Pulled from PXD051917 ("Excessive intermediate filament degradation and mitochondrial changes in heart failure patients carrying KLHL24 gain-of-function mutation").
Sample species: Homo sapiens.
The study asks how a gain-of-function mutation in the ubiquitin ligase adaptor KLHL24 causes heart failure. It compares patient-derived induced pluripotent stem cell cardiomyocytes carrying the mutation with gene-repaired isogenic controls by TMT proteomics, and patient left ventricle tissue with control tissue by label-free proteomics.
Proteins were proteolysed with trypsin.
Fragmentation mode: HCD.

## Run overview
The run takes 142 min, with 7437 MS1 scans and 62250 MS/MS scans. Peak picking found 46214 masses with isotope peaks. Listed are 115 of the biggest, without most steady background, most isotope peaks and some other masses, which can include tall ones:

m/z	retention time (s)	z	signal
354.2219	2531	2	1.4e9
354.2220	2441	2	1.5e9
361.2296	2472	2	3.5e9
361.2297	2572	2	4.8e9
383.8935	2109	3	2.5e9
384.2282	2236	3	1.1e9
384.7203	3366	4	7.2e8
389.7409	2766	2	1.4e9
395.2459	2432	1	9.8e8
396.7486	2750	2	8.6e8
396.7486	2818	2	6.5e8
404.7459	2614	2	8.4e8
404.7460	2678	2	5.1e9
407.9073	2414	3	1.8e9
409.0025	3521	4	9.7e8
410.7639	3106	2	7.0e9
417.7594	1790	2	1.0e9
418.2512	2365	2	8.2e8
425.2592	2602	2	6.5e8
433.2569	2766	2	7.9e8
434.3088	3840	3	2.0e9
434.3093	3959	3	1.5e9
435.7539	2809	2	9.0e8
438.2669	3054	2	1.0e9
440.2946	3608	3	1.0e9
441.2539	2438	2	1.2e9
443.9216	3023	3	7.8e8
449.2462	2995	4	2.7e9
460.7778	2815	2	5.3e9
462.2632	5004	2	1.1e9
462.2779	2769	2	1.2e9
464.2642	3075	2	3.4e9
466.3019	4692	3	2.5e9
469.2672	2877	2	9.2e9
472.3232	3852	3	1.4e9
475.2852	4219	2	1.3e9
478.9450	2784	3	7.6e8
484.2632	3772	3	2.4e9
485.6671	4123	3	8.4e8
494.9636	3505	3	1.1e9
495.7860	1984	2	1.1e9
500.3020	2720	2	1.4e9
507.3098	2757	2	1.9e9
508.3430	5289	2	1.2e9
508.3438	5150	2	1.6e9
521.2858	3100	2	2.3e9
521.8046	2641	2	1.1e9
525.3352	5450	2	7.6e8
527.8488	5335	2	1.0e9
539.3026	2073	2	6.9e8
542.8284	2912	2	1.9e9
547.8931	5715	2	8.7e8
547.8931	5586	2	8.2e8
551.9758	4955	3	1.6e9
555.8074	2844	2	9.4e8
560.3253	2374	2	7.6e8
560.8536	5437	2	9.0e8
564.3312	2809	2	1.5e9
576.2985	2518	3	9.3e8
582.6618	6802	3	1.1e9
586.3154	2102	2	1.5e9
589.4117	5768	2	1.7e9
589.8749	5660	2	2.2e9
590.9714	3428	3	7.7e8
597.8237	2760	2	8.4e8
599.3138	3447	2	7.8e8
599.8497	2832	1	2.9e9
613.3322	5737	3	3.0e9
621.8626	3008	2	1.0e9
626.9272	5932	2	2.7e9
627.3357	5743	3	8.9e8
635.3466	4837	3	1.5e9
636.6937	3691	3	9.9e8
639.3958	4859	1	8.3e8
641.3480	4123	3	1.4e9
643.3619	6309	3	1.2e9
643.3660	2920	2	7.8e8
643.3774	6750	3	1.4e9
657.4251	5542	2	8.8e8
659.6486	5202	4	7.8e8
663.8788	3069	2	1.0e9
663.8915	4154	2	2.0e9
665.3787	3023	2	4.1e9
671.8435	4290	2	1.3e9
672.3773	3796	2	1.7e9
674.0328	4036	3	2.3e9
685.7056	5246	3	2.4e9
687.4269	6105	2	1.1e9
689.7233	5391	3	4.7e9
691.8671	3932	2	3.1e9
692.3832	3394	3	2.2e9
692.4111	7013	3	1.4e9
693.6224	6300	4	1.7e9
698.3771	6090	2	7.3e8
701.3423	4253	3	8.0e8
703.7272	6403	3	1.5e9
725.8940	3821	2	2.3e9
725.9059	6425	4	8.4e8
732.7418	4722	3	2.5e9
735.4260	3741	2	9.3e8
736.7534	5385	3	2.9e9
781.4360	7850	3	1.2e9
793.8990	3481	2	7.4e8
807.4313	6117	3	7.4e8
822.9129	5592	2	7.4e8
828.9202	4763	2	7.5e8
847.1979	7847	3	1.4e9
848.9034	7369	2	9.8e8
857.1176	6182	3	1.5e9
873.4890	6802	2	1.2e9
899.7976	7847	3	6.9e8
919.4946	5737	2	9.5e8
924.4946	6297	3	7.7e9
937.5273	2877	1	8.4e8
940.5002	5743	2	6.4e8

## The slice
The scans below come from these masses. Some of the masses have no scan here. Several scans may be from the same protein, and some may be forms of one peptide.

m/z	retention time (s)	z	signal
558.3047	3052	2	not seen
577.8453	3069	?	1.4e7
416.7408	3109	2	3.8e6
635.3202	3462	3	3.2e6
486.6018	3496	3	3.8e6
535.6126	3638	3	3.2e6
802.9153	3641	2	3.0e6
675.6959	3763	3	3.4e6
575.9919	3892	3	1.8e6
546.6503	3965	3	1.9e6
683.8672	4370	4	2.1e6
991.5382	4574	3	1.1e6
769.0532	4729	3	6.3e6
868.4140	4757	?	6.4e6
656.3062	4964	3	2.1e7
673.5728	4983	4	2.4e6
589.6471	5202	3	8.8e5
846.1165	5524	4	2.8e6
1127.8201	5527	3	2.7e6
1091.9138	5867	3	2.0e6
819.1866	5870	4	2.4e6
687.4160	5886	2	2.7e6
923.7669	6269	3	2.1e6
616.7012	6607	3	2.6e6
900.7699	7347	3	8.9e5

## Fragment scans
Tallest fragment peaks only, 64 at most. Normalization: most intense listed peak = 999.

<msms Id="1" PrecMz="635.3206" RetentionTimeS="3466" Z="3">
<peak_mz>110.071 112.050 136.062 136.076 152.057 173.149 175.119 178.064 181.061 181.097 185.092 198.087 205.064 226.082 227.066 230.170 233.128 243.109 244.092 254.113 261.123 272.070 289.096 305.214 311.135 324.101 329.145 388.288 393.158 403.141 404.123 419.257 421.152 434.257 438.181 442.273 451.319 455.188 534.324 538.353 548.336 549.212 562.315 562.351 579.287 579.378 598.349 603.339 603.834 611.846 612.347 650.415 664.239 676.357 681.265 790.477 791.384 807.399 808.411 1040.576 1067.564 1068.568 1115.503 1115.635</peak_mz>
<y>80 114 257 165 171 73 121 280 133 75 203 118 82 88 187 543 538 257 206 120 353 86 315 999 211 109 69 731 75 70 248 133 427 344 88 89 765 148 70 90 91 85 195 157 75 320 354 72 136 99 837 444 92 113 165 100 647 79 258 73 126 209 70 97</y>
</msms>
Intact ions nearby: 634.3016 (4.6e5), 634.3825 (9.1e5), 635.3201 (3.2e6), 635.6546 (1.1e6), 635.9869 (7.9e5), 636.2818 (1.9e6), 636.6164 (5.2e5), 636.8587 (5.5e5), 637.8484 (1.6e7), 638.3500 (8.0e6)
Fragment assignments: 305.214: whole tag, 612.347: b_5++, 791.384: b_4, 421.152: y_3, 434.257: b_1, 243.109: y_2-H2O, 404.123: y_3-NH3, 244.092: y_2-NH3, 562.315: b_2, 136.076: imm(Y), 681.265: y_5, 603.834: b_5-NH3++, 676.357: b_3, 664.239: y_5-NH3, 549.212: internal PYC(+57.02)Q, 603.339: b_5-H2O++, 534.324: a_2, 403.141: y_3-H2O
First choice: (+304.21)-EQNDK(+304.21)PYC(+57.02)QN, very high, 99%
From: Paxillin (PXN, P49023)

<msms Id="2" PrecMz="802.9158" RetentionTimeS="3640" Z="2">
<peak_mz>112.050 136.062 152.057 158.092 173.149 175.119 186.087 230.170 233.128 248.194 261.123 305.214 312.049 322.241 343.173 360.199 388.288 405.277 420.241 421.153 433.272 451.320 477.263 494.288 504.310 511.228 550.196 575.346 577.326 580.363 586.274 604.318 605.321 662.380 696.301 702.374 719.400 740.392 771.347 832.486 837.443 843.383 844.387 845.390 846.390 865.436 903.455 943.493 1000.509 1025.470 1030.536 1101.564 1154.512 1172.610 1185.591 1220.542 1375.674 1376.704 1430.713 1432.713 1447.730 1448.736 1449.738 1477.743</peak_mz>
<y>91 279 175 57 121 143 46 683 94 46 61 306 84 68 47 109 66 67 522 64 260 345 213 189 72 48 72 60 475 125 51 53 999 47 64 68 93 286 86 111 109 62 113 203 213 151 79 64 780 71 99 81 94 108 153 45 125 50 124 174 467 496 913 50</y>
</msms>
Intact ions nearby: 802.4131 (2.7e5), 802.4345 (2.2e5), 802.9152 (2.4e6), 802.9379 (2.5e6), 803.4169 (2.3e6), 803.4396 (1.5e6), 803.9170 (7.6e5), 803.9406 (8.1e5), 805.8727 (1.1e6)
Fragment assignments: 605.321: b_3, 1000.509: y_5, 420.241: b_1, 577.326: a_3, 451.320: y_1, 305.214: whole tag, 740.392: y_3, 477.263: b_2, 1185.591: y_7, 865.436: b_5, 580.363: y_2, 837.443: a_5, 1154.512: b_7, 903.455: y_4, 550.196: internal PYC(+57.02)E, 1025.470: b_6, 702.374: b_4, 421.153: internal PYC(+57.02)
First choice: (+304.21)-DGQPYC(+57.02)EK(+304.21), very high, 99%
From: Paxillin (PXN, P49023)
Probably co-isolated: (+304.21)-QAASGLVGQENAR (2+), giving 175.119: y_1, 360.199: y_3, 504.310: b_2, 575.346: b_3, 662.380: b_4, 719.400: b_5, 832.486: b_6, 943.493: y_9, 1101.564: y_11

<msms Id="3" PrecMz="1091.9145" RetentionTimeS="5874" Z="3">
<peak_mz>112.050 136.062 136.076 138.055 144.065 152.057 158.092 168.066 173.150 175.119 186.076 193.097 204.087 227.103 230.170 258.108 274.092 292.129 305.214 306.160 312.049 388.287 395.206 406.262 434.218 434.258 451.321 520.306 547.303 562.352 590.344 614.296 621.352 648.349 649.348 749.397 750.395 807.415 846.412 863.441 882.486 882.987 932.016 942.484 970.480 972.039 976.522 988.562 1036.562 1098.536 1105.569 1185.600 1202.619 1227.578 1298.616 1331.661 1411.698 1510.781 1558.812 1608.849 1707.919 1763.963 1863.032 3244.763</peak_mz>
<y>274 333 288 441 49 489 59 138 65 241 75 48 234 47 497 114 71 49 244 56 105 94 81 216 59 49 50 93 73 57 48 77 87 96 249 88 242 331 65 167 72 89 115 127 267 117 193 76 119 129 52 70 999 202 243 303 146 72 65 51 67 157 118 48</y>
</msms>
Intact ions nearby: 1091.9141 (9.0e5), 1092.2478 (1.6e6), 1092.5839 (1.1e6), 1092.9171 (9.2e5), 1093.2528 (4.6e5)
Fragment assignments: 1202.619: y_10, 807.415: b_5, 1331.661: y_11, 136.076: imm(Y), 970.480: b_6, 649.348: b_3, 305.214: whole tag, 1298.616: b_9, 750.395: b_4, 175.119: y_1, 406.262: b_1, 1227.578: b_8, 976.522: y_8, 863.441: y_7, 1763.963: y_12, 1411.698: b_10, 1098.536: b_7, 942.484: a_6, 1036.562: b_13++, 1863.032: y_13, 972.039: b_12++, 932.016: y_13++, 258.108: internal QE, 648.349: y_5, 520.306: b_2, 882.987: y_12++ iso1, 749.397: y_6, 621.352: a_3, 988.562: y_14++, 547.303: y_4, 882.486: y_12++, 1510.781: b_11, 1185.600: y_10-NH3, 846.412: y_7-NH3, 158.092: y_1-NH3, 434.218: y_3, 562.352: internal K(+304.21)E, 306.160: y_2, 1105.569: y_9, 292.129: internal YQ, 227.103: internal EP
First choice: (+304.21)-TNETGYQEAIVK(+304.21)EPEINTTLQMR, very high, 99%
From: Calcium uptake protein 2, mitochondrial (MICU2, Q8IYU8)

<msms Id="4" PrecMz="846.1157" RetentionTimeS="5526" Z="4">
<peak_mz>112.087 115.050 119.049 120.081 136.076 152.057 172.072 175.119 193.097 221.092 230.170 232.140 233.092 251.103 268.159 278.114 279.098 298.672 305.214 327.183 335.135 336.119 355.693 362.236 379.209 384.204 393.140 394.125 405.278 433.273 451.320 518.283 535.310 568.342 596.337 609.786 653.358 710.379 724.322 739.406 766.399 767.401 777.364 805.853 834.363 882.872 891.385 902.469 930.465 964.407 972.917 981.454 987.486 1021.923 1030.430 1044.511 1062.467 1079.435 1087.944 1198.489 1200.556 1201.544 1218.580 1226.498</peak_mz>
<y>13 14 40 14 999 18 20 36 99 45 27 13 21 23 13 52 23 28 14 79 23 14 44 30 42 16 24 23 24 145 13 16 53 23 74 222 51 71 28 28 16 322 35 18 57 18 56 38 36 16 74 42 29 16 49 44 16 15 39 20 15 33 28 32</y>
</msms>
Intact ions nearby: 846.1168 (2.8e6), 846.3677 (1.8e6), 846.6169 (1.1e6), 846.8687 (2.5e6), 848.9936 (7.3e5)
Fragment assignments: 136.076: imm(Y), 767.401: b_6, 609.786: y_11++, 433.273: b_2, 193.097: internal YG-CO, 596.337: b_3, 972.917: y_17++, 710.379: b_5, 834.363: y_15++, 891.385: y_16++, 535.310: y_4, 278.114: internal YN, 653.358: b_4, 1030.430: y_18++, 221.092: internal YG, 1044.511: b_9, 379.209: y_3, 981.454: y_9-NH3, 1087.944: y_19++, 902.469: a_7, 175.119: y_1, 930.465: b_7, 777.364: y_7-NH3, 1201.544: y_11-NH3, 1226.498: y_22++, 362.236: b_1, 987.486: b_8, 739.406: a_6, 724.322: y_13++, 405.278: a_2, 393.140: internal DYN, 568.342: a_3, 279.098: internal YD, 335.135: internal YNG, 394.125: internal YDD, 251.103: internal YD-CO, 172.072: internal NG, 882.872: y_16-NH3++, 805.853: y_14++, 1021.923: y_18-NH3++, 964.407: y_17-NH3++, 518.283: y_4-NH3, 1200.556: y_11-H2O, 1079.435: y_19-NH3++, 336.119: internal GYD, 305.214: whole tag, 115.050: internal GG, 120.081: imm(F), 268.159: y_4++, 112.087: imm(R-NH3), 232.140: y_2
First choice: (+304.21)-GAYGGGYGGYDDYNGYNDGYGFGSDRFGR, very high, 99%
From: Heterogeneous nuclear ribonucleoprotein H (HNRNPH1, P31943)

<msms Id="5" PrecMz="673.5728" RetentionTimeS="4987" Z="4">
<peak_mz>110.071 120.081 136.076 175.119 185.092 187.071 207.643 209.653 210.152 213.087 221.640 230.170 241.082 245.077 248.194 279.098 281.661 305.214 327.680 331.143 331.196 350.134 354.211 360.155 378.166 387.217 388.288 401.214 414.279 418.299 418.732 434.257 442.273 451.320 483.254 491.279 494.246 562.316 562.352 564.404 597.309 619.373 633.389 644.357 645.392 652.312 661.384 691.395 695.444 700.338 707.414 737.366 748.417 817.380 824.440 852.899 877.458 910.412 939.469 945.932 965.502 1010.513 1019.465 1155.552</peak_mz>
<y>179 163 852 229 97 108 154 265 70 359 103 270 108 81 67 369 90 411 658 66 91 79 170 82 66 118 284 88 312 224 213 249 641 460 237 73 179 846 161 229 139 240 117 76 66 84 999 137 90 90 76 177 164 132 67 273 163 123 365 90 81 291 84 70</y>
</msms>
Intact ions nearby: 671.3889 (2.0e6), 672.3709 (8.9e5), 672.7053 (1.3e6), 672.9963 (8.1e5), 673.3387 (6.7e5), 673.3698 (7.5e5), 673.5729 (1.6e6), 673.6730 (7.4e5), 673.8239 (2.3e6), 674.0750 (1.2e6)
Fragment assignments: 327.680: b_3++, 442.273: b_1, 305.214: whole tag, 414.279: a_1, 852.899: y_14++, 175.119: y_1, 110.071: imm(H), 494.246: b_6++, 737.366: y_12++, 120.081: imm(F), 817.380: b_12++, 910.412: y_15++, 221.640: b_1++, 945.932: y_16++, 700.338: y_5-NH3, 401.214: b_4++, 1019.465: y_17++, 652.312: y_10++, 360.155: internal PDF, 1155.552: y_9-NH3, 331.143: internal C(+57.02)GL
First choice: (+304.21)-HPDFADAC(+57.02)GLMNNNIEEQRR, high, 90%
From: Dynamin-1-like protein (DNM1L, O00429)

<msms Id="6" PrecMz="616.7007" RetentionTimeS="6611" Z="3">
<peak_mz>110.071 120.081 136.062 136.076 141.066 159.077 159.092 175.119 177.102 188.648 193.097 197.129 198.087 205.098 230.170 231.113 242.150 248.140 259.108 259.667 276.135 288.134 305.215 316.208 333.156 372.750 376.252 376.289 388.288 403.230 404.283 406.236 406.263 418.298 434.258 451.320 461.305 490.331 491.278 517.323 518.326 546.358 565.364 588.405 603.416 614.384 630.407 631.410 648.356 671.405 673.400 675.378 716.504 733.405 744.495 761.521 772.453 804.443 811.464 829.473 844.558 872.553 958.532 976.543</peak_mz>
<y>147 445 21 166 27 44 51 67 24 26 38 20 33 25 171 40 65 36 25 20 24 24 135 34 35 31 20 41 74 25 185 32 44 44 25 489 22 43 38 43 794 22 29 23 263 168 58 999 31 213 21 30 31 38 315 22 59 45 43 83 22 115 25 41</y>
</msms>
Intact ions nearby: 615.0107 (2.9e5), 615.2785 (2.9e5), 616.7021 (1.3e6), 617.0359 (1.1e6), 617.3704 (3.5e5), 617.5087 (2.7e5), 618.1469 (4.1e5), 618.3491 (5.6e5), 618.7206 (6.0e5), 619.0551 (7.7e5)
Fragment assignments: 631.410: b_3, 518.326: b_2, 451.320: y_1, 120.081: imm(F), 744.495: b_4, 603.416: a_3, 671.405: y_3, 404.283: b_1, 614.384: y_2, 136.076: imm(Y), 305.215: whole tag, 872.553: b_5, 829.473: y_5, 242.150: internal IQ, 772.453: y_4, 159.077: internal GT, 811.464: y_5-H2O, 490.331: a_2, 976.543: y_6, 376.289: a_1, 248.140: internal QF-CO, 333.156: internal QFG, 406.236: y_5-H2O++, 716.504: a_4, 141.066: internal GT-H2O, 205.098: internal FG, 958.532: y_6-H2O, 177.102: internal FG-CO, 276.135: internal QF, 844.558: a_5
First choice: (+304.21)-VNIIQFGTGYK(+304.21), very high, 99%
From: Protein mono-ADP-ribosyltransferase PARP4 (PARP4, Q9UKK3)

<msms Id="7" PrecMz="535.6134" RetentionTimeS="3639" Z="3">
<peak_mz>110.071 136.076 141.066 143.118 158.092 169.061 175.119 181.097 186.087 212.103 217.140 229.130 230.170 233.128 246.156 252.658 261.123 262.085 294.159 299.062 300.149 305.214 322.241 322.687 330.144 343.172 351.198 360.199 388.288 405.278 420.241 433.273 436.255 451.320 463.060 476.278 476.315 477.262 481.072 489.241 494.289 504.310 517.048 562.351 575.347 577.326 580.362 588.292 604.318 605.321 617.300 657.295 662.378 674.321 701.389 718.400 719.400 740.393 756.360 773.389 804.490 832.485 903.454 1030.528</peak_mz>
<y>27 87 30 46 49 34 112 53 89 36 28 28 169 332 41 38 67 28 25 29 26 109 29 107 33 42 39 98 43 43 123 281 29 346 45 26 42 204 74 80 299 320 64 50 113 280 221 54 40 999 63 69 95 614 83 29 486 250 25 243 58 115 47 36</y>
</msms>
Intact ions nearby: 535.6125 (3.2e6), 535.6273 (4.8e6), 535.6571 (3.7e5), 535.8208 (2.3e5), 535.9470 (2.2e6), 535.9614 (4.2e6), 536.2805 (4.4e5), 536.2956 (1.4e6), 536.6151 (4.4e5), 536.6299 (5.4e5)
The same neutral mass as scan 2, in a different charge state and at about the same time. Recurring here: that scan's b_1, b_2, b_3, y_1, y_2, y_3 and y_4.
Fragment assignments: 605.321: b_3, 451.320: y_1, 577.326: a_3, 740.393: y_3, 580.362: y_2, 477.262: b_2, 420.241: b_1, 305.214: whole tag, 136.076: imm(Y), 588.292: b_3-NH3, 562.351: y_2-H2O, 903.454: y_4
First choice: (+304.21)-DGQPYC(+57.02)EK(+304.21), very high, 99%
From: Paxillin (PXN, P49023)
Probably co-isolated: (+304.21)-QAASGLVGQENAR (3+), giving 175.119: y_1, 246.156: y_2, 360.199: y_3, 489.241: y_4, 504.310: b_2, 575.347: b_3, 617.300: y_5, 662.378: b_4, 674.321: y_6, 719.400: b_5, 773.389: y_7, 832.485: b_6, 1030.528: y_10

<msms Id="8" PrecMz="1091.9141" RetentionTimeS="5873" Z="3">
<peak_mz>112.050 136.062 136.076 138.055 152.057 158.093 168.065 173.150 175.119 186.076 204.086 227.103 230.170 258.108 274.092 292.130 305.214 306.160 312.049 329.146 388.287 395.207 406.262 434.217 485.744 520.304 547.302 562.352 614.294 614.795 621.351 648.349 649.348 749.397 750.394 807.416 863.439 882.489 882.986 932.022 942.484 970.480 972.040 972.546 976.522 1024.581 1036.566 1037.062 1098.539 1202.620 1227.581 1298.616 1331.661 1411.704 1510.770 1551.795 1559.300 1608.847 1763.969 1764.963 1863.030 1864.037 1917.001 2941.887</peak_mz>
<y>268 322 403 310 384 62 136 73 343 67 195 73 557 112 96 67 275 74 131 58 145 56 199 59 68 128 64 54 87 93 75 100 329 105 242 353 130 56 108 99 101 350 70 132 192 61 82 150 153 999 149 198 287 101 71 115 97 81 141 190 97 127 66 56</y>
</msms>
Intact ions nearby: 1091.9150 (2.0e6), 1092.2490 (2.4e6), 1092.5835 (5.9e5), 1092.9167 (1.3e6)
Same precursor as scan 3 and at about the same time. The peaks in common include scan 3's y_7, y_8, y_10, y_11, y_12, y_12++, y_13 and y_13++.
Fragment assignments: 1202.620: y_10, 136.076: imm(Y), 807.416: b_5, 970.480: b_6, 175.119: y_1, 649.348: b_3, 1331.661: y_11, 305.214: whole tag, 750.394: b_4, 406.262: b_1, 1298.616: b_9, 976.522: y_8, 1764.963: y_12 iso1, 1098.539: b_7, 1037.062: b_13++ iso1, 1227.581: b_8, 1763.969: y_12, 972.546: b_12++ iso1, 863.439: y_7, 520.304: b_2, 1864.037: y_13 iso1, 258.108: internal QE, 882.986: y_12++ iso1, 749.397: y_6, 942.484: a_6, 1411.704: b_10, 648.349: y_5, 932.022: y_13++, 1863.030: y_13, 1036.566: b_13++, 621.351: a_3, 306.160: y_2, 227.103: internal EP, 1510.770: b_11, 972.040: b_12++, 292.130: internal YQ, 547.302: y_4, 158.093: y_1-NH3, 434.217: y_3, 329.146: internal QEA, 882.489: y_12++, 562.352: internal K(+304.21)E
First choice: (+304.21)-TNETGYQEAIVK(+304.21)EPEINTTLQMR, very high, 99%
From: Calcium uptake protein 2, mitochondrial (MICU2, Q8IYU8)

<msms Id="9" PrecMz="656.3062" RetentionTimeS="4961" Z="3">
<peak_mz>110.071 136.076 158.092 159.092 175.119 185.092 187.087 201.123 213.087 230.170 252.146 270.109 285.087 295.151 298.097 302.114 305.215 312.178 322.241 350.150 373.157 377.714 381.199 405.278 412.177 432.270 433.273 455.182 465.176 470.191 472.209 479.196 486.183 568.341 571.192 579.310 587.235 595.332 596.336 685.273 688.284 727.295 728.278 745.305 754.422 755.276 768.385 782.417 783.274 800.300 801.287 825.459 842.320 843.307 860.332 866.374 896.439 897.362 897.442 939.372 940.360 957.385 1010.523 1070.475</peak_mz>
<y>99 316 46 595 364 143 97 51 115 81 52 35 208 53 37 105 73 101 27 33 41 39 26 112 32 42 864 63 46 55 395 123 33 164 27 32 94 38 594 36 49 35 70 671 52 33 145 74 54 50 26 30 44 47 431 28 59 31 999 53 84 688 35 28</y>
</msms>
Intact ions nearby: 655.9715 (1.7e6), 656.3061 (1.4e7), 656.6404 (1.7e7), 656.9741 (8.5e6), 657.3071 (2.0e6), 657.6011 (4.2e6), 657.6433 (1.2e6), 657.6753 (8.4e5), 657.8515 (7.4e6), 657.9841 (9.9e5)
Fragment assignments: 897.442: b_4, 433.273: b_1, 957.385: y_8, 745.305: y_6, 159.092: imm(W), 596.336: b_2, 860.332: y_7, 472.209: y_3, 175.119: y_1, 136.076: imm(Y), 568.341: a_2, 185.092: internal PD-CO, 479.196: y_8++, 213.087: internal PD, 405.278: a_1, 302.114: internal WD, 312.178: y_2, 110.071: imm(H), 587.235: y_4, 940.360: y_8-NH3, 782.417: b_3, 305.215: whole tag, 728.278: y_6-NH3, 455.182: y_3-NH3, 470.191: y_8-H2O++, 295.151: y_2-NH3, 939.372: y_8-H2O, 754.422: a_3, 688.284: y_5, 843.307: y_7-NH3, 158.092: y_1-NH3, 465.176: internal YWD, 842.320: y_7-H2O, 373.157: y_6++, 298.097: internal C(+57.02)H, 1010.523: b_5, 270.109: internal PDG, 727.295: y_6-H2O, 350.150: internal YW, 486.183: internal PDGTD, 579.310: b_2-NH3, 1070.475: y_9
First choice: (+304.21)-QYWDIPDGTDC(+57.02)HR, very high, 99%
From: NADH dehydrogenase [ubiquinone] 1 alpha subcomplex subunit 11 (NDUFA11, Q86Y39)

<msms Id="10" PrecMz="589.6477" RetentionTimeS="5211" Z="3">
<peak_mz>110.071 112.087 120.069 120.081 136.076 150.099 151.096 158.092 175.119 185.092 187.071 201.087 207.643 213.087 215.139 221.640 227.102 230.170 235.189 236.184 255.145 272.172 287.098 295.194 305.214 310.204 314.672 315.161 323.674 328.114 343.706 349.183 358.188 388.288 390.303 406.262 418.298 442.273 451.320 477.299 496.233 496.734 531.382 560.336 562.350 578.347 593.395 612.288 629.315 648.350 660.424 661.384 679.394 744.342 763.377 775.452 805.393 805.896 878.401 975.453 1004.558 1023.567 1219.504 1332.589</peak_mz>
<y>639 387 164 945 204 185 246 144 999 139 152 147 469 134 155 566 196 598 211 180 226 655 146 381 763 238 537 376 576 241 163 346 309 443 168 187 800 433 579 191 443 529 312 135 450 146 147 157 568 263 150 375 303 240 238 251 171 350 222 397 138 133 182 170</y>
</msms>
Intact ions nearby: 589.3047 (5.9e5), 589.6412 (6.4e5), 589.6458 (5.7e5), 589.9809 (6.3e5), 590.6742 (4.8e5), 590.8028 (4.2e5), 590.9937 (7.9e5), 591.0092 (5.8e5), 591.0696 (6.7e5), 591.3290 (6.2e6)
Fragment assignments: 175.119: y_1, 305.214: whole tag, 975.453: y_8, 112.087: imm(R-NH3), 661.384: b_4-H2O, 679.394: b_4, 648.350: y_5, 763.377: y_6, 878.401: y_7, 477.299: b_2, 406.262: b_1, 578.347: b_3, 158.092: y_1-NH3, 1004.558: b_7, 560.336: b_3-H2O
First choice: (+304.21)-TATTLPDDMITQR, very high, 99%
From: DnaJ homolog subfamily C member 1 (DNAJC1, Q96KC8)

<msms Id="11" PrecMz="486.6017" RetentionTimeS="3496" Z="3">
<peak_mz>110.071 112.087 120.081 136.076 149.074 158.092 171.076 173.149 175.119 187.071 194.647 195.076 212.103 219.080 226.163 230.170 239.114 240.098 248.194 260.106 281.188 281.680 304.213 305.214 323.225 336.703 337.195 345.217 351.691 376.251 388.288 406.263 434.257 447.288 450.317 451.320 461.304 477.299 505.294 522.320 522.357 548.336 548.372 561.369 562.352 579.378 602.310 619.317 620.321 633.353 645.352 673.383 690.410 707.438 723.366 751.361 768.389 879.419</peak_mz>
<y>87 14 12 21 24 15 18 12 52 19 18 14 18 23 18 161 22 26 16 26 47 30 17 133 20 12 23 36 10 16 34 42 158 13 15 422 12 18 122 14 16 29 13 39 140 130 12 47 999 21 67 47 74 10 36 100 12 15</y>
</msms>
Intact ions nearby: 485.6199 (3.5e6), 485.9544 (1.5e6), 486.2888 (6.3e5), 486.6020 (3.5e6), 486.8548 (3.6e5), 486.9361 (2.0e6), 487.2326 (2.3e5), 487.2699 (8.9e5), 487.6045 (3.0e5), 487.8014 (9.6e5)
Fragment assignments: 620.321: b_3, 451.320: y_1, 434.257: b_1, 562.352: y_2-NH3, 305.214: whole tag, 579.378: y_2, 505.294: b_2, 751.361: b_4, 690.410: y_3-NH3, 406.263: a_1, 561.369: y_2-H2O, 723.366: a_4, 281.680: y_2-NH3++, 260.106: internal MQ, 187.071: internal AD, 477.299: a_2, 226.163: y_1++, 879.419: b_5, 602.310: b_3-H2O, 707.438: y_3
First choice: (+304.21)-EADMQQK(+304.21), very high, 99%
From: Cytoplasmic dynein 1 intermediate chain 1 (DYNC1I1, O14576)

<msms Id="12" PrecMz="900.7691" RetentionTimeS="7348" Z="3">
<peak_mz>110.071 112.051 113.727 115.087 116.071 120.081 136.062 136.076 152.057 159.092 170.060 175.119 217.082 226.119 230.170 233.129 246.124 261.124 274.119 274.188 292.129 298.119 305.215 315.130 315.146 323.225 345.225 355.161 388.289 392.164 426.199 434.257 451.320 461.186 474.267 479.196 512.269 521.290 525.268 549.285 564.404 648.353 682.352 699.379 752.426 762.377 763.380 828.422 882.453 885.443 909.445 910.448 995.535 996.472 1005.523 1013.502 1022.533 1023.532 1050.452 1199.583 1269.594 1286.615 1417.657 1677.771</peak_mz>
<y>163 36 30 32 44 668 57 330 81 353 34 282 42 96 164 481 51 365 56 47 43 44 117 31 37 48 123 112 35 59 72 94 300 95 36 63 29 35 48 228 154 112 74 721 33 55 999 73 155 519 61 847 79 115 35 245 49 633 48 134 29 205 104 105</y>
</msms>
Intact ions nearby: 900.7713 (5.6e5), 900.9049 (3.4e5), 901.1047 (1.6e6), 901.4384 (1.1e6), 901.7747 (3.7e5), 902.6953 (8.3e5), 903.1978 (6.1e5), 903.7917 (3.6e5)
Fragment assignments: 763.380: b_4, 910.448: b_5, 699.379: y_6, 120.081: imm(F), 1023.532: b_6, 885.443: y_8, 233.129: internal PY-CO, 261.124: internal PY, 159.092: imm(W), 136.076: imm(Y), 175.119: y_1, 1013.502: y_9, 549.285: b_2, 1286.615: y_11, 882.453: a_5, 1199.583: y_10, 345.225: y_3, 305.215: whole tag, 996.472: y_9-NH3, 648.353: b_3, 355.161: internal EPQ, 1677.771: y_14, 1417.657: y_12, 226.119: internal PQ, 434.257: b_1, 995.535: a_6, 682.352: y_6-NH3, 828.422: y_7, 426.199: internal PQEA, 479.196: internal PYMS, 392.164: internal PYM, 274.119: internal SW, 246.124: internal SW-CO, 525.268: internal PQEAV, 274.188: y_2, 315.146: internal WQ, 474.267: y_4, 521.290: a_2, 1005.523: b_6-H2O, 315.130: internal QGE, 1269.594: y_11-NH3
First choice: (+304.21)-EDVDFLPYMSWQGEPQEAVR, very high, 99%
From: Protein mono-ADP-ribosyltransferase PARP4 (PARP4, Q9UKK3)

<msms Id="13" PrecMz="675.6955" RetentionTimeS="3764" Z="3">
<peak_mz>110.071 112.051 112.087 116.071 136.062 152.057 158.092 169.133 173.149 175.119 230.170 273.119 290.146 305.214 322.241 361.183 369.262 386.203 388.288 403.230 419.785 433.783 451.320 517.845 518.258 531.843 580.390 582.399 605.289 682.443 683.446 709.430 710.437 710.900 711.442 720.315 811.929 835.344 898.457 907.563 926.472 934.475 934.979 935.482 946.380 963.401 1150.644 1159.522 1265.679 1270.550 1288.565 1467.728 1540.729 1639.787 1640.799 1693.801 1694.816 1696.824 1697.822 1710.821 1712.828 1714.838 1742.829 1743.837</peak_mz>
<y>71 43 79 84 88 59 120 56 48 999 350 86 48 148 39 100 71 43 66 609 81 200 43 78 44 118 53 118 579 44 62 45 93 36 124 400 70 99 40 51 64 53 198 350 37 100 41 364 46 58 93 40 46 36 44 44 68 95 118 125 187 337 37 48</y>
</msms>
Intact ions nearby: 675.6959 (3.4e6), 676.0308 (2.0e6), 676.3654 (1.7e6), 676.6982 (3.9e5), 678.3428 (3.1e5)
Fragment assignments: 175.119: y_1, 403.230: y_3, 605.289: y_5, 720.315: y_6, 1159.522: y_10, 433.783: b_2++, 305.214: whole tag, 158.092: y_1-NH3, 531.843: b_4++, 963.401: y_8, 835.344: y_7, 1288.565: y_11, 273.119: y_2-NH3, 112.087: imm(R-NH3), 369.262: b_1++, 811.929: b_9++, 1270.550: y_11-H2O, 290.146: y_2, 518.258: y_4, 386.203: y_3-NH3, 946.380: y_8-NH3, 710.900: b_7++
First choice: (+304.21)-K(+304.21)EPVQDDSDLDR, very high, 99%
From: Cytoplasmic dynein 1 intermediate chain 1 (DYNC1I1, O14576)

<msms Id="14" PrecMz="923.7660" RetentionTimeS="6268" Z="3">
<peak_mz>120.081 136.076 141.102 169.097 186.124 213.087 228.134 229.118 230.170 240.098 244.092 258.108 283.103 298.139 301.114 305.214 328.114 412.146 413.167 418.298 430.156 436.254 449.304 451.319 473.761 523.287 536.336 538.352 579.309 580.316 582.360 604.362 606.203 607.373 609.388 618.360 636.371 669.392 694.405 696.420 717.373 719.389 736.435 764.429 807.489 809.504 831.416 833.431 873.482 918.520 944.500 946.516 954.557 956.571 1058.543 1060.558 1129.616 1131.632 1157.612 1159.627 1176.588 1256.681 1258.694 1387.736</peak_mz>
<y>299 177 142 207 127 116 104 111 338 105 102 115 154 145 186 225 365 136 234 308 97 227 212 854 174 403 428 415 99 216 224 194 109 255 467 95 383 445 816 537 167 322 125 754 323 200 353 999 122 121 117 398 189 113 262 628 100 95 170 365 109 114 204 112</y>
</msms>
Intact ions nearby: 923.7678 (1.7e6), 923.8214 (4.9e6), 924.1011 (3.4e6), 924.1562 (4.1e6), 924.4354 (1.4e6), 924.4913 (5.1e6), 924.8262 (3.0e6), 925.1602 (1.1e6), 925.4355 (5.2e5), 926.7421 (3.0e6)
Fragment assignments: 451.319: y_1, 764.429: b_4, 669.392: y_3, 523.287: b_2, 636.371: b_3, 328.114: internal DPD, 120.081: imm(F), 413.167: internal PAED, 436.254: b_1, 305.214: whole tag, 582.360: y_2, 136.076: imm(Y), 298.139: internal PAE, 736.435: a_4, 873.482: y_5, 606.203: internal PDDYD, 1176.588: b_8, 618.360: b_3-H2O
First choice: (+304.21)-MSIQPAEDPDDYDDGFSMK(+304.21), very high, 99%
From: SWI/SNF-related matrix-associated actin-dependent regulator of chromatin subfamily E member 1 (SMARCE1, Q969G3)

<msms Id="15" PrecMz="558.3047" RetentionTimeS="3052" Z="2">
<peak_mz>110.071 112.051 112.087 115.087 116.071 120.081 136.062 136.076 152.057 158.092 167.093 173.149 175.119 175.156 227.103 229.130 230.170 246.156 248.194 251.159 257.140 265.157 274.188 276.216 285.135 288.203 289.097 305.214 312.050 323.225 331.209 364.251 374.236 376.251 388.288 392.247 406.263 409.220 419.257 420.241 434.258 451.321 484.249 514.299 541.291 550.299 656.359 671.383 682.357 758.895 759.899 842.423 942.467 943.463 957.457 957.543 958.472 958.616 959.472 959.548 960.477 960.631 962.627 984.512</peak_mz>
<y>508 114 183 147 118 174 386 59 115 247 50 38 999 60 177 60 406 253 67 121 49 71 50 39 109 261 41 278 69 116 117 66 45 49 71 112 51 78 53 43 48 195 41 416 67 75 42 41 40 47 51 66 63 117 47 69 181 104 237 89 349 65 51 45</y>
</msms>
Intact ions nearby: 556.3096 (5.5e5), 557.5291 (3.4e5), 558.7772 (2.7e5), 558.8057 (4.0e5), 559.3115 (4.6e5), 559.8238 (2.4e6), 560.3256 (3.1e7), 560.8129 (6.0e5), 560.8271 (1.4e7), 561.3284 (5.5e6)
Fragment assignments: 175.119: y_1, 305.214: whole tag, 158.092: y_1-NH3, 112.087: imm(R-NH3), 331.209: y_3, 842.423: b_5, 136.076: imm(Y), 274.188: y_2, 656.359: b_3
First choice: (+304.21)-YTSEGVR, high, 95%
From: NEDD4-like E3 ubiquitin-protein ligase WWP2 (WWP2, O00308)

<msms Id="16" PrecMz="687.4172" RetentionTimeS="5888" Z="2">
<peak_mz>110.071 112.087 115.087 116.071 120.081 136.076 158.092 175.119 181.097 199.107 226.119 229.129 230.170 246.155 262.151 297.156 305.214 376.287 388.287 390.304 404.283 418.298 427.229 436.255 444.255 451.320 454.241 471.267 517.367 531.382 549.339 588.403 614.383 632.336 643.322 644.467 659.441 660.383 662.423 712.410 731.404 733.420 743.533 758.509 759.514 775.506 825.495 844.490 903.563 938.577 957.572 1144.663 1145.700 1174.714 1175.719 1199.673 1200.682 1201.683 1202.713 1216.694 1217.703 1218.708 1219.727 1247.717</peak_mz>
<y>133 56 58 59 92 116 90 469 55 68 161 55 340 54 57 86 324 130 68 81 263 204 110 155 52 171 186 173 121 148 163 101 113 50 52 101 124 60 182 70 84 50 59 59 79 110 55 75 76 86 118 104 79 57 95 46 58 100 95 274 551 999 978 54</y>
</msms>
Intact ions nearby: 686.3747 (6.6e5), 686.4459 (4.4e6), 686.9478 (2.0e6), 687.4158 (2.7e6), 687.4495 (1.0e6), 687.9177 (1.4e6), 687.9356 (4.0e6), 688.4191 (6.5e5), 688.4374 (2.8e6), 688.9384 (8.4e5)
Fragment assignments: 175.119: y_1, 305.214: whole tag, 454.241: y_4-NH3, 662.423: b_3, 471.267: y_4, 549.339: b_2, 436.255: b_1, 775.506: b_4, 158.092: y_1-NH3, 297.156: internal PQA, 938.577: y_8, 903.563: b_5, 712.410: y_6, 112.087: imm(R-NH3), 229.129: y_2-NH3, 825.495: y_7, 246.155: y_2
First choice: (+304.21)-MLLLQPQAR, very high, 99%
From: Semaphorin-4B (SEMA4B, Q9NPR2)
Probably co-isolated: (+304.21)-LLIVSTPTAR (2+), giving 444.255: y_4, 531.382: b_2, 632.336: y_6, 644.467: b_3, 731.404: y_7, 743.533: b_4, 844.490: y_8, 957.572: y_9

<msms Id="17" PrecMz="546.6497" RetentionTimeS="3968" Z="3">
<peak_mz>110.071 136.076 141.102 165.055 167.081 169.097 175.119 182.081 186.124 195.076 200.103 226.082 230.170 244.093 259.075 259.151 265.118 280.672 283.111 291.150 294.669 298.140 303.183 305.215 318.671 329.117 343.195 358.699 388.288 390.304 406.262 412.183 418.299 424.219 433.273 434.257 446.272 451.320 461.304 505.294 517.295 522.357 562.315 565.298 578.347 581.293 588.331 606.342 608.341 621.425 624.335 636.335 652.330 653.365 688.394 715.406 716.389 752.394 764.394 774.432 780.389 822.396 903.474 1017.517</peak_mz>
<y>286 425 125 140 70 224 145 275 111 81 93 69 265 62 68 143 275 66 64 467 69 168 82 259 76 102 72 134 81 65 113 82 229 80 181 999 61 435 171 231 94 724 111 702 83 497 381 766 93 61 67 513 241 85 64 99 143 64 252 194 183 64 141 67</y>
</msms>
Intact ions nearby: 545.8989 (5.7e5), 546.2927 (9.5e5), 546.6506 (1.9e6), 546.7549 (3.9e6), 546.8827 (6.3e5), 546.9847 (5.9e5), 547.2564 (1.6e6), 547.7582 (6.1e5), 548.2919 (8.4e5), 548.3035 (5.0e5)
Fragment assignments: 434.257: b_1, 606.342: b_3, 522.357: y_2, 451.320: y_1, 588.331: b_3-H2O, 305.215: whole tag, 505.294: b_2, 774.432: b_5, 298.140: internal PAE, 903.474: b_6, 406.262: a_1, 578.347: a_3, 412.183: internal PAEN, 1017.517: b_7, 621.425: y_3
First choice: (+304.21)-EATPAENVAK(+304.21), very high, 99%
From: FAST kinase domain-containing protein 5, mitochondrial (FASTKD5, Q7L8L6)

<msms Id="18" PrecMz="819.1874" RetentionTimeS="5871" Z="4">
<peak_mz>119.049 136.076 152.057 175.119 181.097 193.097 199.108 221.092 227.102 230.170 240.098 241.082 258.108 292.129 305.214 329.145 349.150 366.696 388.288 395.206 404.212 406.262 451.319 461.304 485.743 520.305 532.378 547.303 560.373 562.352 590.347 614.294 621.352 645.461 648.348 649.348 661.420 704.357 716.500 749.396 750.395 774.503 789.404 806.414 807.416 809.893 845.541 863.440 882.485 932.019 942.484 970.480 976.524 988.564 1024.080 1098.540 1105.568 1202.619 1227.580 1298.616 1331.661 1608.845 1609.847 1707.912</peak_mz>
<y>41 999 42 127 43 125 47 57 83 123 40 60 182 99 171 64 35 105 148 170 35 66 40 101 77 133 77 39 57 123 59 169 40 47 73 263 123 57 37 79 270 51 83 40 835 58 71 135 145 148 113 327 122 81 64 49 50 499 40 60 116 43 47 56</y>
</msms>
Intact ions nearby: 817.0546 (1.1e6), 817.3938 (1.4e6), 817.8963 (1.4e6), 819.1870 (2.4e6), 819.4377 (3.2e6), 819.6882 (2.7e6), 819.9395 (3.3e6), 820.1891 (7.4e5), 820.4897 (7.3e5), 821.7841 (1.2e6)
Same neutral mass as scan 8, at another charge and at about the same time. Shared peaks include that scan's y_5, y_6, y_7, y_8, y_10, y_11, y_12++ and y_13++.
Fragment assignments: 136.076: imm(Y), 807.416: b_5, 1202.619: y_10, 970.480: b_6, 750.395: b_4, 649.348: b_3, 258.108: internal QE, 305.214: whole tag, 932.019: y_13++, 882.485: y_12++, 863.440: y_7, 520.305: b_2, 175.119: y_1, 193.097: internal GY-CO, 661.420: internal VK(+304.21)E, 562.352: internal K(+304.21)E, 976.524: y_8, 1331.661: y_11, 942.484: a_6, 292.129: internal YQ, 789.404: b_5-H2O, 227.102: internal EP, 988.564: y_14++, 749.396: y_6, 532.378: internal VK(+304.21), 648.348: y_5, 406.262: b_1, 329.145: internal QEA, 1024.080: y_15++, 1298.616: b_9, 221.092: internal GY, 774.503: internal IVK(+304.21)E, 1105.568: y_9, 1098.540: b_7, 645.461: internal IVK(+304.21), 199.108: internal EP-CO, 240.098: internal QE-H2O, 1227.580: b_8, 621.352: a_3, 547.303: y_4, 716.500: internal AIVK(+304.21), 349.150: internal GYQ
First choice: (+304.21)-TNETGYQEAIVK(+304.21)EPEINTTLQMR, very high, 99%
From: Calcium uptake protein 2, mitochondrial (MICU2, Q8IYU8)

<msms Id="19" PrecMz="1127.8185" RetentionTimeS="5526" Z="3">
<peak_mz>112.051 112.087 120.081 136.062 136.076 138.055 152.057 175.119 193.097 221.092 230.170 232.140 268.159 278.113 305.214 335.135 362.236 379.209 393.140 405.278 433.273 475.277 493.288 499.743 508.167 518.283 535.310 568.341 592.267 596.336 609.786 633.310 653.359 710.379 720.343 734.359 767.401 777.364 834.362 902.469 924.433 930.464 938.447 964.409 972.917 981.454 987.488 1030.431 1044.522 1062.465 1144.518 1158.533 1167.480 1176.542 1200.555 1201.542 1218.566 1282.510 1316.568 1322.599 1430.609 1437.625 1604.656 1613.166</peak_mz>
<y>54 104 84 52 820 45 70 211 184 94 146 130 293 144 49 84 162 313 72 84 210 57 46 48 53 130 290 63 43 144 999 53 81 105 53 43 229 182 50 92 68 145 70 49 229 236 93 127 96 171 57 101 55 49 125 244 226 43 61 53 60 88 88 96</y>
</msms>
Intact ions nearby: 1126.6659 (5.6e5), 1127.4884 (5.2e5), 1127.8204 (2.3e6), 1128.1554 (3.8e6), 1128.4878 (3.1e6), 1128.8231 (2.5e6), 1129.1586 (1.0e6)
Same neutral mass as scan 4, in a different charge state and at about the same time. Shared peaks include that scan's y_2, y_3, y_4, y_4++, y_11++, y_15++, y_17++ and y_18++.
Fragment assignments: 609.786: y_11++, 136.076: imm(Y), 379.209: y_3, 268.159: y_4++, 535.310: y_4, 1201.542: y_11-NH3, 981.454: y_9-NH3, 767.401: b_6, 972.917: y_17++, 1218.566: y_11, 175.119: y_1, 433.273: b_2, 193.097: internal YG-CO, 777.364: y_7-NH3, 362.236: b_1, 930.464: b_7, 596.336: b_3, 278.113: internal YN, 232.140: y_2, 518.283: y_4-NH3, 1030.431: y_18++, 1200.555: y_11-H2O, 710.379: b_5, 112.087: imm(R-NH3), 221.092: internal YG, 987.488: b_8, 902.469: a_7, 1437.625: b_12, 335.135: internal YNG, 405.278: a_2, 120.081: imm(F), 653.359: b_4, 393.140: internal DYN, 924.433: y_8-NH3, 568.341: a_3, 1316.568: y_12-NH3, 1430.609: y_13-NH3, 1144.518: y_10-NH3, 1322.599: b_11, 508.167: internal DDYN, 720.343: y_6-NH3, 633.310: y_5-NH3, 834.362: y_15++, 964.409: y_17-NH3++, 305.214: whole tag, 499.743: y_9++
First choice: (+304.21)-GAYGGGYGGYDDYNGYNDGYGFGSDRFGR, very high, 99%
From: Heterogeneous nuclear ribonucleoprotein H (HNRNPH1, P31943)

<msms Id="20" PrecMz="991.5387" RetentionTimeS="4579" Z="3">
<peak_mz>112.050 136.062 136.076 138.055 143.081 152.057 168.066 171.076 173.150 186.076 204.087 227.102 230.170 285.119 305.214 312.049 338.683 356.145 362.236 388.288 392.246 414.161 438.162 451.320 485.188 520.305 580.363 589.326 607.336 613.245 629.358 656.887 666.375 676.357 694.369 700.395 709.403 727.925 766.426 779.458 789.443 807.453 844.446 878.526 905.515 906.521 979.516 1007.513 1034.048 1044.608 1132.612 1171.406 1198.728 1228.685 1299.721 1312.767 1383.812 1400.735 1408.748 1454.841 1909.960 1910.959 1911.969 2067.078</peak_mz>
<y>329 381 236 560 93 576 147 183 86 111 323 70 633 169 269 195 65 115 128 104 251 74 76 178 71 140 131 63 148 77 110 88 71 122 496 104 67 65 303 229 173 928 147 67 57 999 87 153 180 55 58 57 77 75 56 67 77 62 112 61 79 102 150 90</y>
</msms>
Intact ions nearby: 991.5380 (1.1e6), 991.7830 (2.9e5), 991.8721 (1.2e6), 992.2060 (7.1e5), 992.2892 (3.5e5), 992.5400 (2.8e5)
Fragment assignments: 906.521: b_6, 807.453: b_5, 694.369: b_4, 766.426: y_4, 305.214: whole tag, 392.246: b_1, 779.458: a_5, 1034.048: y_13++, 451.320: y_1, 789.443: b_5-H2O, 607.336: b_3, 520.305: b_2, 580.363: y_2, 676.357: b_4-H2O, 356.145: internal PEE, 143.081: internal AA, 2067.078: y_13, 656.887: y_6++, 1383.812: y_7, 1198.728: y_5, 613.245: internal PEEEQ, 485.188: internal PEEE, 666.375: a_4, 227.102: internal PE, 1312.767: y_6, 878.526: a_6, 709.403: y_3, 727.925: y_8++, 589.326: b_3-H2O, 1454.841: y_8, 1132.612: b_8
First choice: (+304.21)-SQSSIVPEEEQAANK(+304.21)GEEK(+304.21), very high, 99%
From: SWI/SNF-related matrix-associated actin-dependent regulator of chromatin subfamily E member 1 (SMARCE1, Q969G3)

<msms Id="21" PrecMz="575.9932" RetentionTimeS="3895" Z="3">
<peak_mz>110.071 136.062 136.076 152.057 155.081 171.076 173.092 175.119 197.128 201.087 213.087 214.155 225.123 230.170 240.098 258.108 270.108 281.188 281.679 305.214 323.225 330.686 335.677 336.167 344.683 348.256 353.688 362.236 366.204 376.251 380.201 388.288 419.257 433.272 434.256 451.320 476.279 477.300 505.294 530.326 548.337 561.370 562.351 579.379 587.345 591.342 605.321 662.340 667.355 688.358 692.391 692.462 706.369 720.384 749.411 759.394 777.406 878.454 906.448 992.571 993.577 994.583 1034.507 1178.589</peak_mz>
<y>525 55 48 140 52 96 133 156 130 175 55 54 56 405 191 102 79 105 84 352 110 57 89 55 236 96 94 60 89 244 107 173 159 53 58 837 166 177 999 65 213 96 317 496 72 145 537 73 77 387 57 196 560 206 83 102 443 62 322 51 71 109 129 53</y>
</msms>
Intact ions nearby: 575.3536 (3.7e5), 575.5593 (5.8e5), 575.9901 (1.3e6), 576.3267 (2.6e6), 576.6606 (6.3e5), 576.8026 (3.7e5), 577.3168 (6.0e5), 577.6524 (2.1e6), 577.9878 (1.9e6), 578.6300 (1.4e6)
Fragment assignments: 451.320: y_1, 706.369: b_4, 605.321: b_3, 579.379: y_2, 777.406: b_5, 688.358: b_4-H2O, 305.214: whole tag, 906.448: b_6, 562.351: y_2-NH3, 692.462: y_3, 240.098: internal EQ-H2O, 201.087: internal AE, 476.279: b_2, 419.257: b_1, 173.092: internal TA, 1034.507: b_7, 759.394: b_5-H2O, 258.108: internal EQ, 561.370: y_2-H2O, 281.679: y_2-NH3++, 749.411: a_5, 878.454: a_6, 155.081: internal TA-H2O
First choice: (+304.21)-NGETAEQLQK(+304.21), very high, 99%
From: Protein mono-ADP-ribosyltransferase PARP4 (PARP4, Q9UKK3)

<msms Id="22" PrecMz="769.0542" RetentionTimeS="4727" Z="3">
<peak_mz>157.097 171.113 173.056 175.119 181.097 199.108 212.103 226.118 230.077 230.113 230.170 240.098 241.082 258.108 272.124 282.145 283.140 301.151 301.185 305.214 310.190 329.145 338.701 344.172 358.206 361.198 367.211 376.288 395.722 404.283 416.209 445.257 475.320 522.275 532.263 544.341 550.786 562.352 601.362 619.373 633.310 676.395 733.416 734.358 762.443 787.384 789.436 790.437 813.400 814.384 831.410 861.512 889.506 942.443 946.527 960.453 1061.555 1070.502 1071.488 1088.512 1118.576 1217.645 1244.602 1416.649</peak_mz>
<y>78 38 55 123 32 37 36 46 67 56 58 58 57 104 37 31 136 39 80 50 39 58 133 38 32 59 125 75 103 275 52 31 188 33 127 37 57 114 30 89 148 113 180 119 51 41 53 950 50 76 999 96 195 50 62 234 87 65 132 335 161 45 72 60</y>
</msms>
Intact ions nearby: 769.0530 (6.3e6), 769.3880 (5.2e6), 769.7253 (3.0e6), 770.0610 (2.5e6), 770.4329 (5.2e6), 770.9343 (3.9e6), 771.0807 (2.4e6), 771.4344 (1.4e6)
Fragment assignments: 831.410: y_7, 790.437: b_7, 1088.512: y_9, 404.283: b_1, 960.453: y_8, 889.506: b_8, 475.320: b_2, 733.416: b_6, 1118.576: b_11, 633.310: y_5, 1071.488: y_9-NH3, 532.263: y_4, 175.119: y_1, 734.358: y_6, 562.352: b_3, 676.395: b_5, 258.108: internal QE, 861.512: a_8, 619.373: b_4, 1061.555: b_10, 157.097: internal GV, 814.384: y_7-NH3, 376.288: a_1, 1244.602: y_11, 230.077: internal GDG, 1070.502: y_9-H2O, 946.527: b_9, 1416.649: y_13, 361.198: y_2, 240.098: internal QE-H2O, 329.145: internal GVGD, 230.113: internal QE-CO, 173.056: internal GD, 416.209: y_7++, 762.443: a_7, 813.400: y_7-H2O, 942.443: y_8-H2O, 305.214: whole tag, 1217.645: b_12, 344.172: y_2-NH3, 171.113: internal PT-CO, 199.108: internal PT, 272.124: internal VGD, 544.341: b_3-H2O, 181.097: internal PT-H2O, 601.362: b_4-H2O
First choice: (+304.21)-VASGGGGVGDGVQEPTTGNWR, very high, 99%
From: Dynamin-1-like protein (DNM1L, O00429)

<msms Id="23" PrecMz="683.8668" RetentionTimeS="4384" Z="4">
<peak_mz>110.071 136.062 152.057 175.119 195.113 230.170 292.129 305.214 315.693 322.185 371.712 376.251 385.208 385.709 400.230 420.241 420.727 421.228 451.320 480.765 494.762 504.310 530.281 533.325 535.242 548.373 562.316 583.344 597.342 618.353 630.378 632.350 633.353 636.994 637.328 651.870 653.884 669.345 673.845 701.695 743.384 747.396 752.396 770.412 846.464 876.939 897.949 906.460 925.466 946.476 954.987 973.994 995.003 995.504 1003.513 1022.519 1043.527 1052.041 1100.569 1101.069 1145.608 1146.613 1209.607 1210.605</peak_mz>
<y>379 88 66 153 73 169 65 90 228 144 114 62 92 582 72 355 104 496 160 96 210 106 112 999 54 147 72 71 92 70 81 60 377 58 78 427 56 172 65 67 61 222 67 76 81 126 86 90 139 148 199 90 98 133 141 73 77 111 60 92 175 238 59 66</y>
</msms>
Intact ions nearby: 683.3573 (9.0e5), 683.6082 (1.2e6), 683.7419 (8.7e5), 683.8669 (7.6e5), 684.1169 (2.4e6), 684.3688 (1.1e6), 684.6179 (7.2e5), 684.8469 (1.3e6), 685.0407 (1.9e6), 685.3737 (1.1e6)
Fragment assignments: 533.325: b_2, 420.241: b_1, 954.987: y_17++, 669.345: y_18+++, 175.119: y_1, 946.476: y_17-NH3++, 322.185: y_5++, 1003.513: y_18++, 995.504: y_18-NH3++ iso1, 1052.041: y_19++, 995.003: y_18-NH3++, 1101.069: y_20++ iso1, 305.214: whole tag, 906.460: y_16++, 897.949: y_16-NH3++, 630.378: b_3, 637.328: y_17+++ iso1, 1043.527: y_19-NH3++, 400.230: y_3, 701.695: y_19+++, 673.845: y_12++, 743.384: y_13-NH3++, 1100.569: y_20++, 636.994: y_17+++
First choice: (+304.21)-DLPPPPPPDRPYSVGAESRPQR, high, 90%
From: E3 ubiquitin-protein ligase CBL (CBL, P22681)

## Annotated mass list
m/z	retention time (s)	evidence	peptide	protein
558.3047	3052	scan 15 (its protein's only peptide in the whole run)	(+304.21)-YTSEGVR	WWP2 (rests on one peptide)
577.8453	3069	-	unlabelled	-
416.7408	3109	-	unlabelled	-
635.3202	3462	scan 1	(+304.21)-EQNDK(+304.21)PYC(+57.02)QN	PXN
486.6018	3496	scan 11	(+304.21)-EADMQQK(+304.21)	DYNC1I1
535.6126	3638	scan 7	(+304.21)-DGQPYC(+57.02)EK(+304.21)	PXN
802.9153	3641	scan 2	(+304.21)-DGQPYC(+57.02)EK(+304.21)	PXN
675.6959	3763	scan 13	(+304.21)-K(+304.21)EPVQDDSDLDR	DYNC1I1
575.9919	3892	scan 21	(+304.21)-NGETAEQLQK(+304.21)	PARP4
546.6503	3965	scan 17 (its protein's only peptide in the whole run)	(+304.21)-EATPAENVAK(+304.21)	FASTKD5 (rests on one peptide)
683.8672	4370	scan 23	(+304.21)-DLPPPPPPDRPYSVGAESRPQR	CBL
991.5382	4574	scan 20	(+304.21)-SQSSIVPEEEQAANK(+304.21)GEEK(+304.21)	SMARCE1
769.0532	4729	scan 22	(+304.21)-VASGGGGVGDGVQEPTTGNWR	DNM1L
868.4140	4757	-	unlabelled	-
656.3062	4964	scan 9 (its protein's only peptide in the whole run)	(+304.21)-QYWDIPDGTDC(+57.02)HR	NDUFA11 (rests on one peptide)
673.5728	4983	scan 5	(+304.21)-HPDFADAC(+57.02)GLMNNNIEEQRR	DNM1L
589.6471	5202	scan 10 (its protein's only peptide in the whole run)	(+304.21)-TATTLPDDMITQR	DNAJC1 (rests on one peptide)
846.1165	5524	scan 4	(+304.21)-GAYGGGYGGYDDYNGYNDGYGFGSDRFGR	HNRNPH1
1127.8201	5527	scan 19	(+304.21)-GAYGGGYGGYDDYNGYNDGYGFGSDRFGR	HNRNPH1
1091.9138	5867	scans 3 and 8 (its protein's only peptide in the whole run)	(+304.21)-TNETGYQEAIVK(+304.21)EPEINTTLQMR	MICU2 (rests on one peptide)
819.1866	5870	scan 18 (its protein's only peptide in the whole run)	(+304.21)-TNETGYQEAIVK(+304.21)EPEINTTLQMR	MICU2 (rests on one peptide)
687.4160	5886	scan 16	(+304.21)-MLLLQPQAR	SEMA4B
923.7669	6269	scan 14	(+304.21)-MSIQPAEDPDDYDDGFSMK(+304.21)	SMARCE1
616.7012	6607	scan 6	(+304.21)-VNIIQFGTGYK(+304.21)	PARP4
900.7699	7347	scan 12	(+304.21)-EDVDFLPYMSWQGEPQEAVR	PARP4

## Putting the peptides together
- Scans 1, 2 and 7: 2 peptides of Paxillin (PXN, P49023). These scans cover residues 400-407 and 575-584 of its 591 residues.
- Scans 5 and 22: 2 peptides of Dynamin-1-like protein (DNM1L, O00429). These scans cover residues 498-517 and 570-590 of its 736 residues.
- Scans 6, 12 and 21: 3 peptides of Protein mono-ADP-ribosyltransferase PARP4 (PARP4, Q9UKK3). These scans cover residues 310-319, 912-922 and 1201-1220 of its 1724 residues.
- Scans 11 and 13: 2 peptides of Cytoplasmic dynein 1 intermediate chain 1 (DYNC1I1, O14576). These scans cover residues 36-54 of its 645 residues.
- Scans 14 and 20: 2 peptides of SWI/SNF-related matrix-associated actin-dependent regulator of chromatin subfamily E member 1 (SMARCE1, Q969G3). These scans cover residues 171-189 and 314-332 of its 411 residues.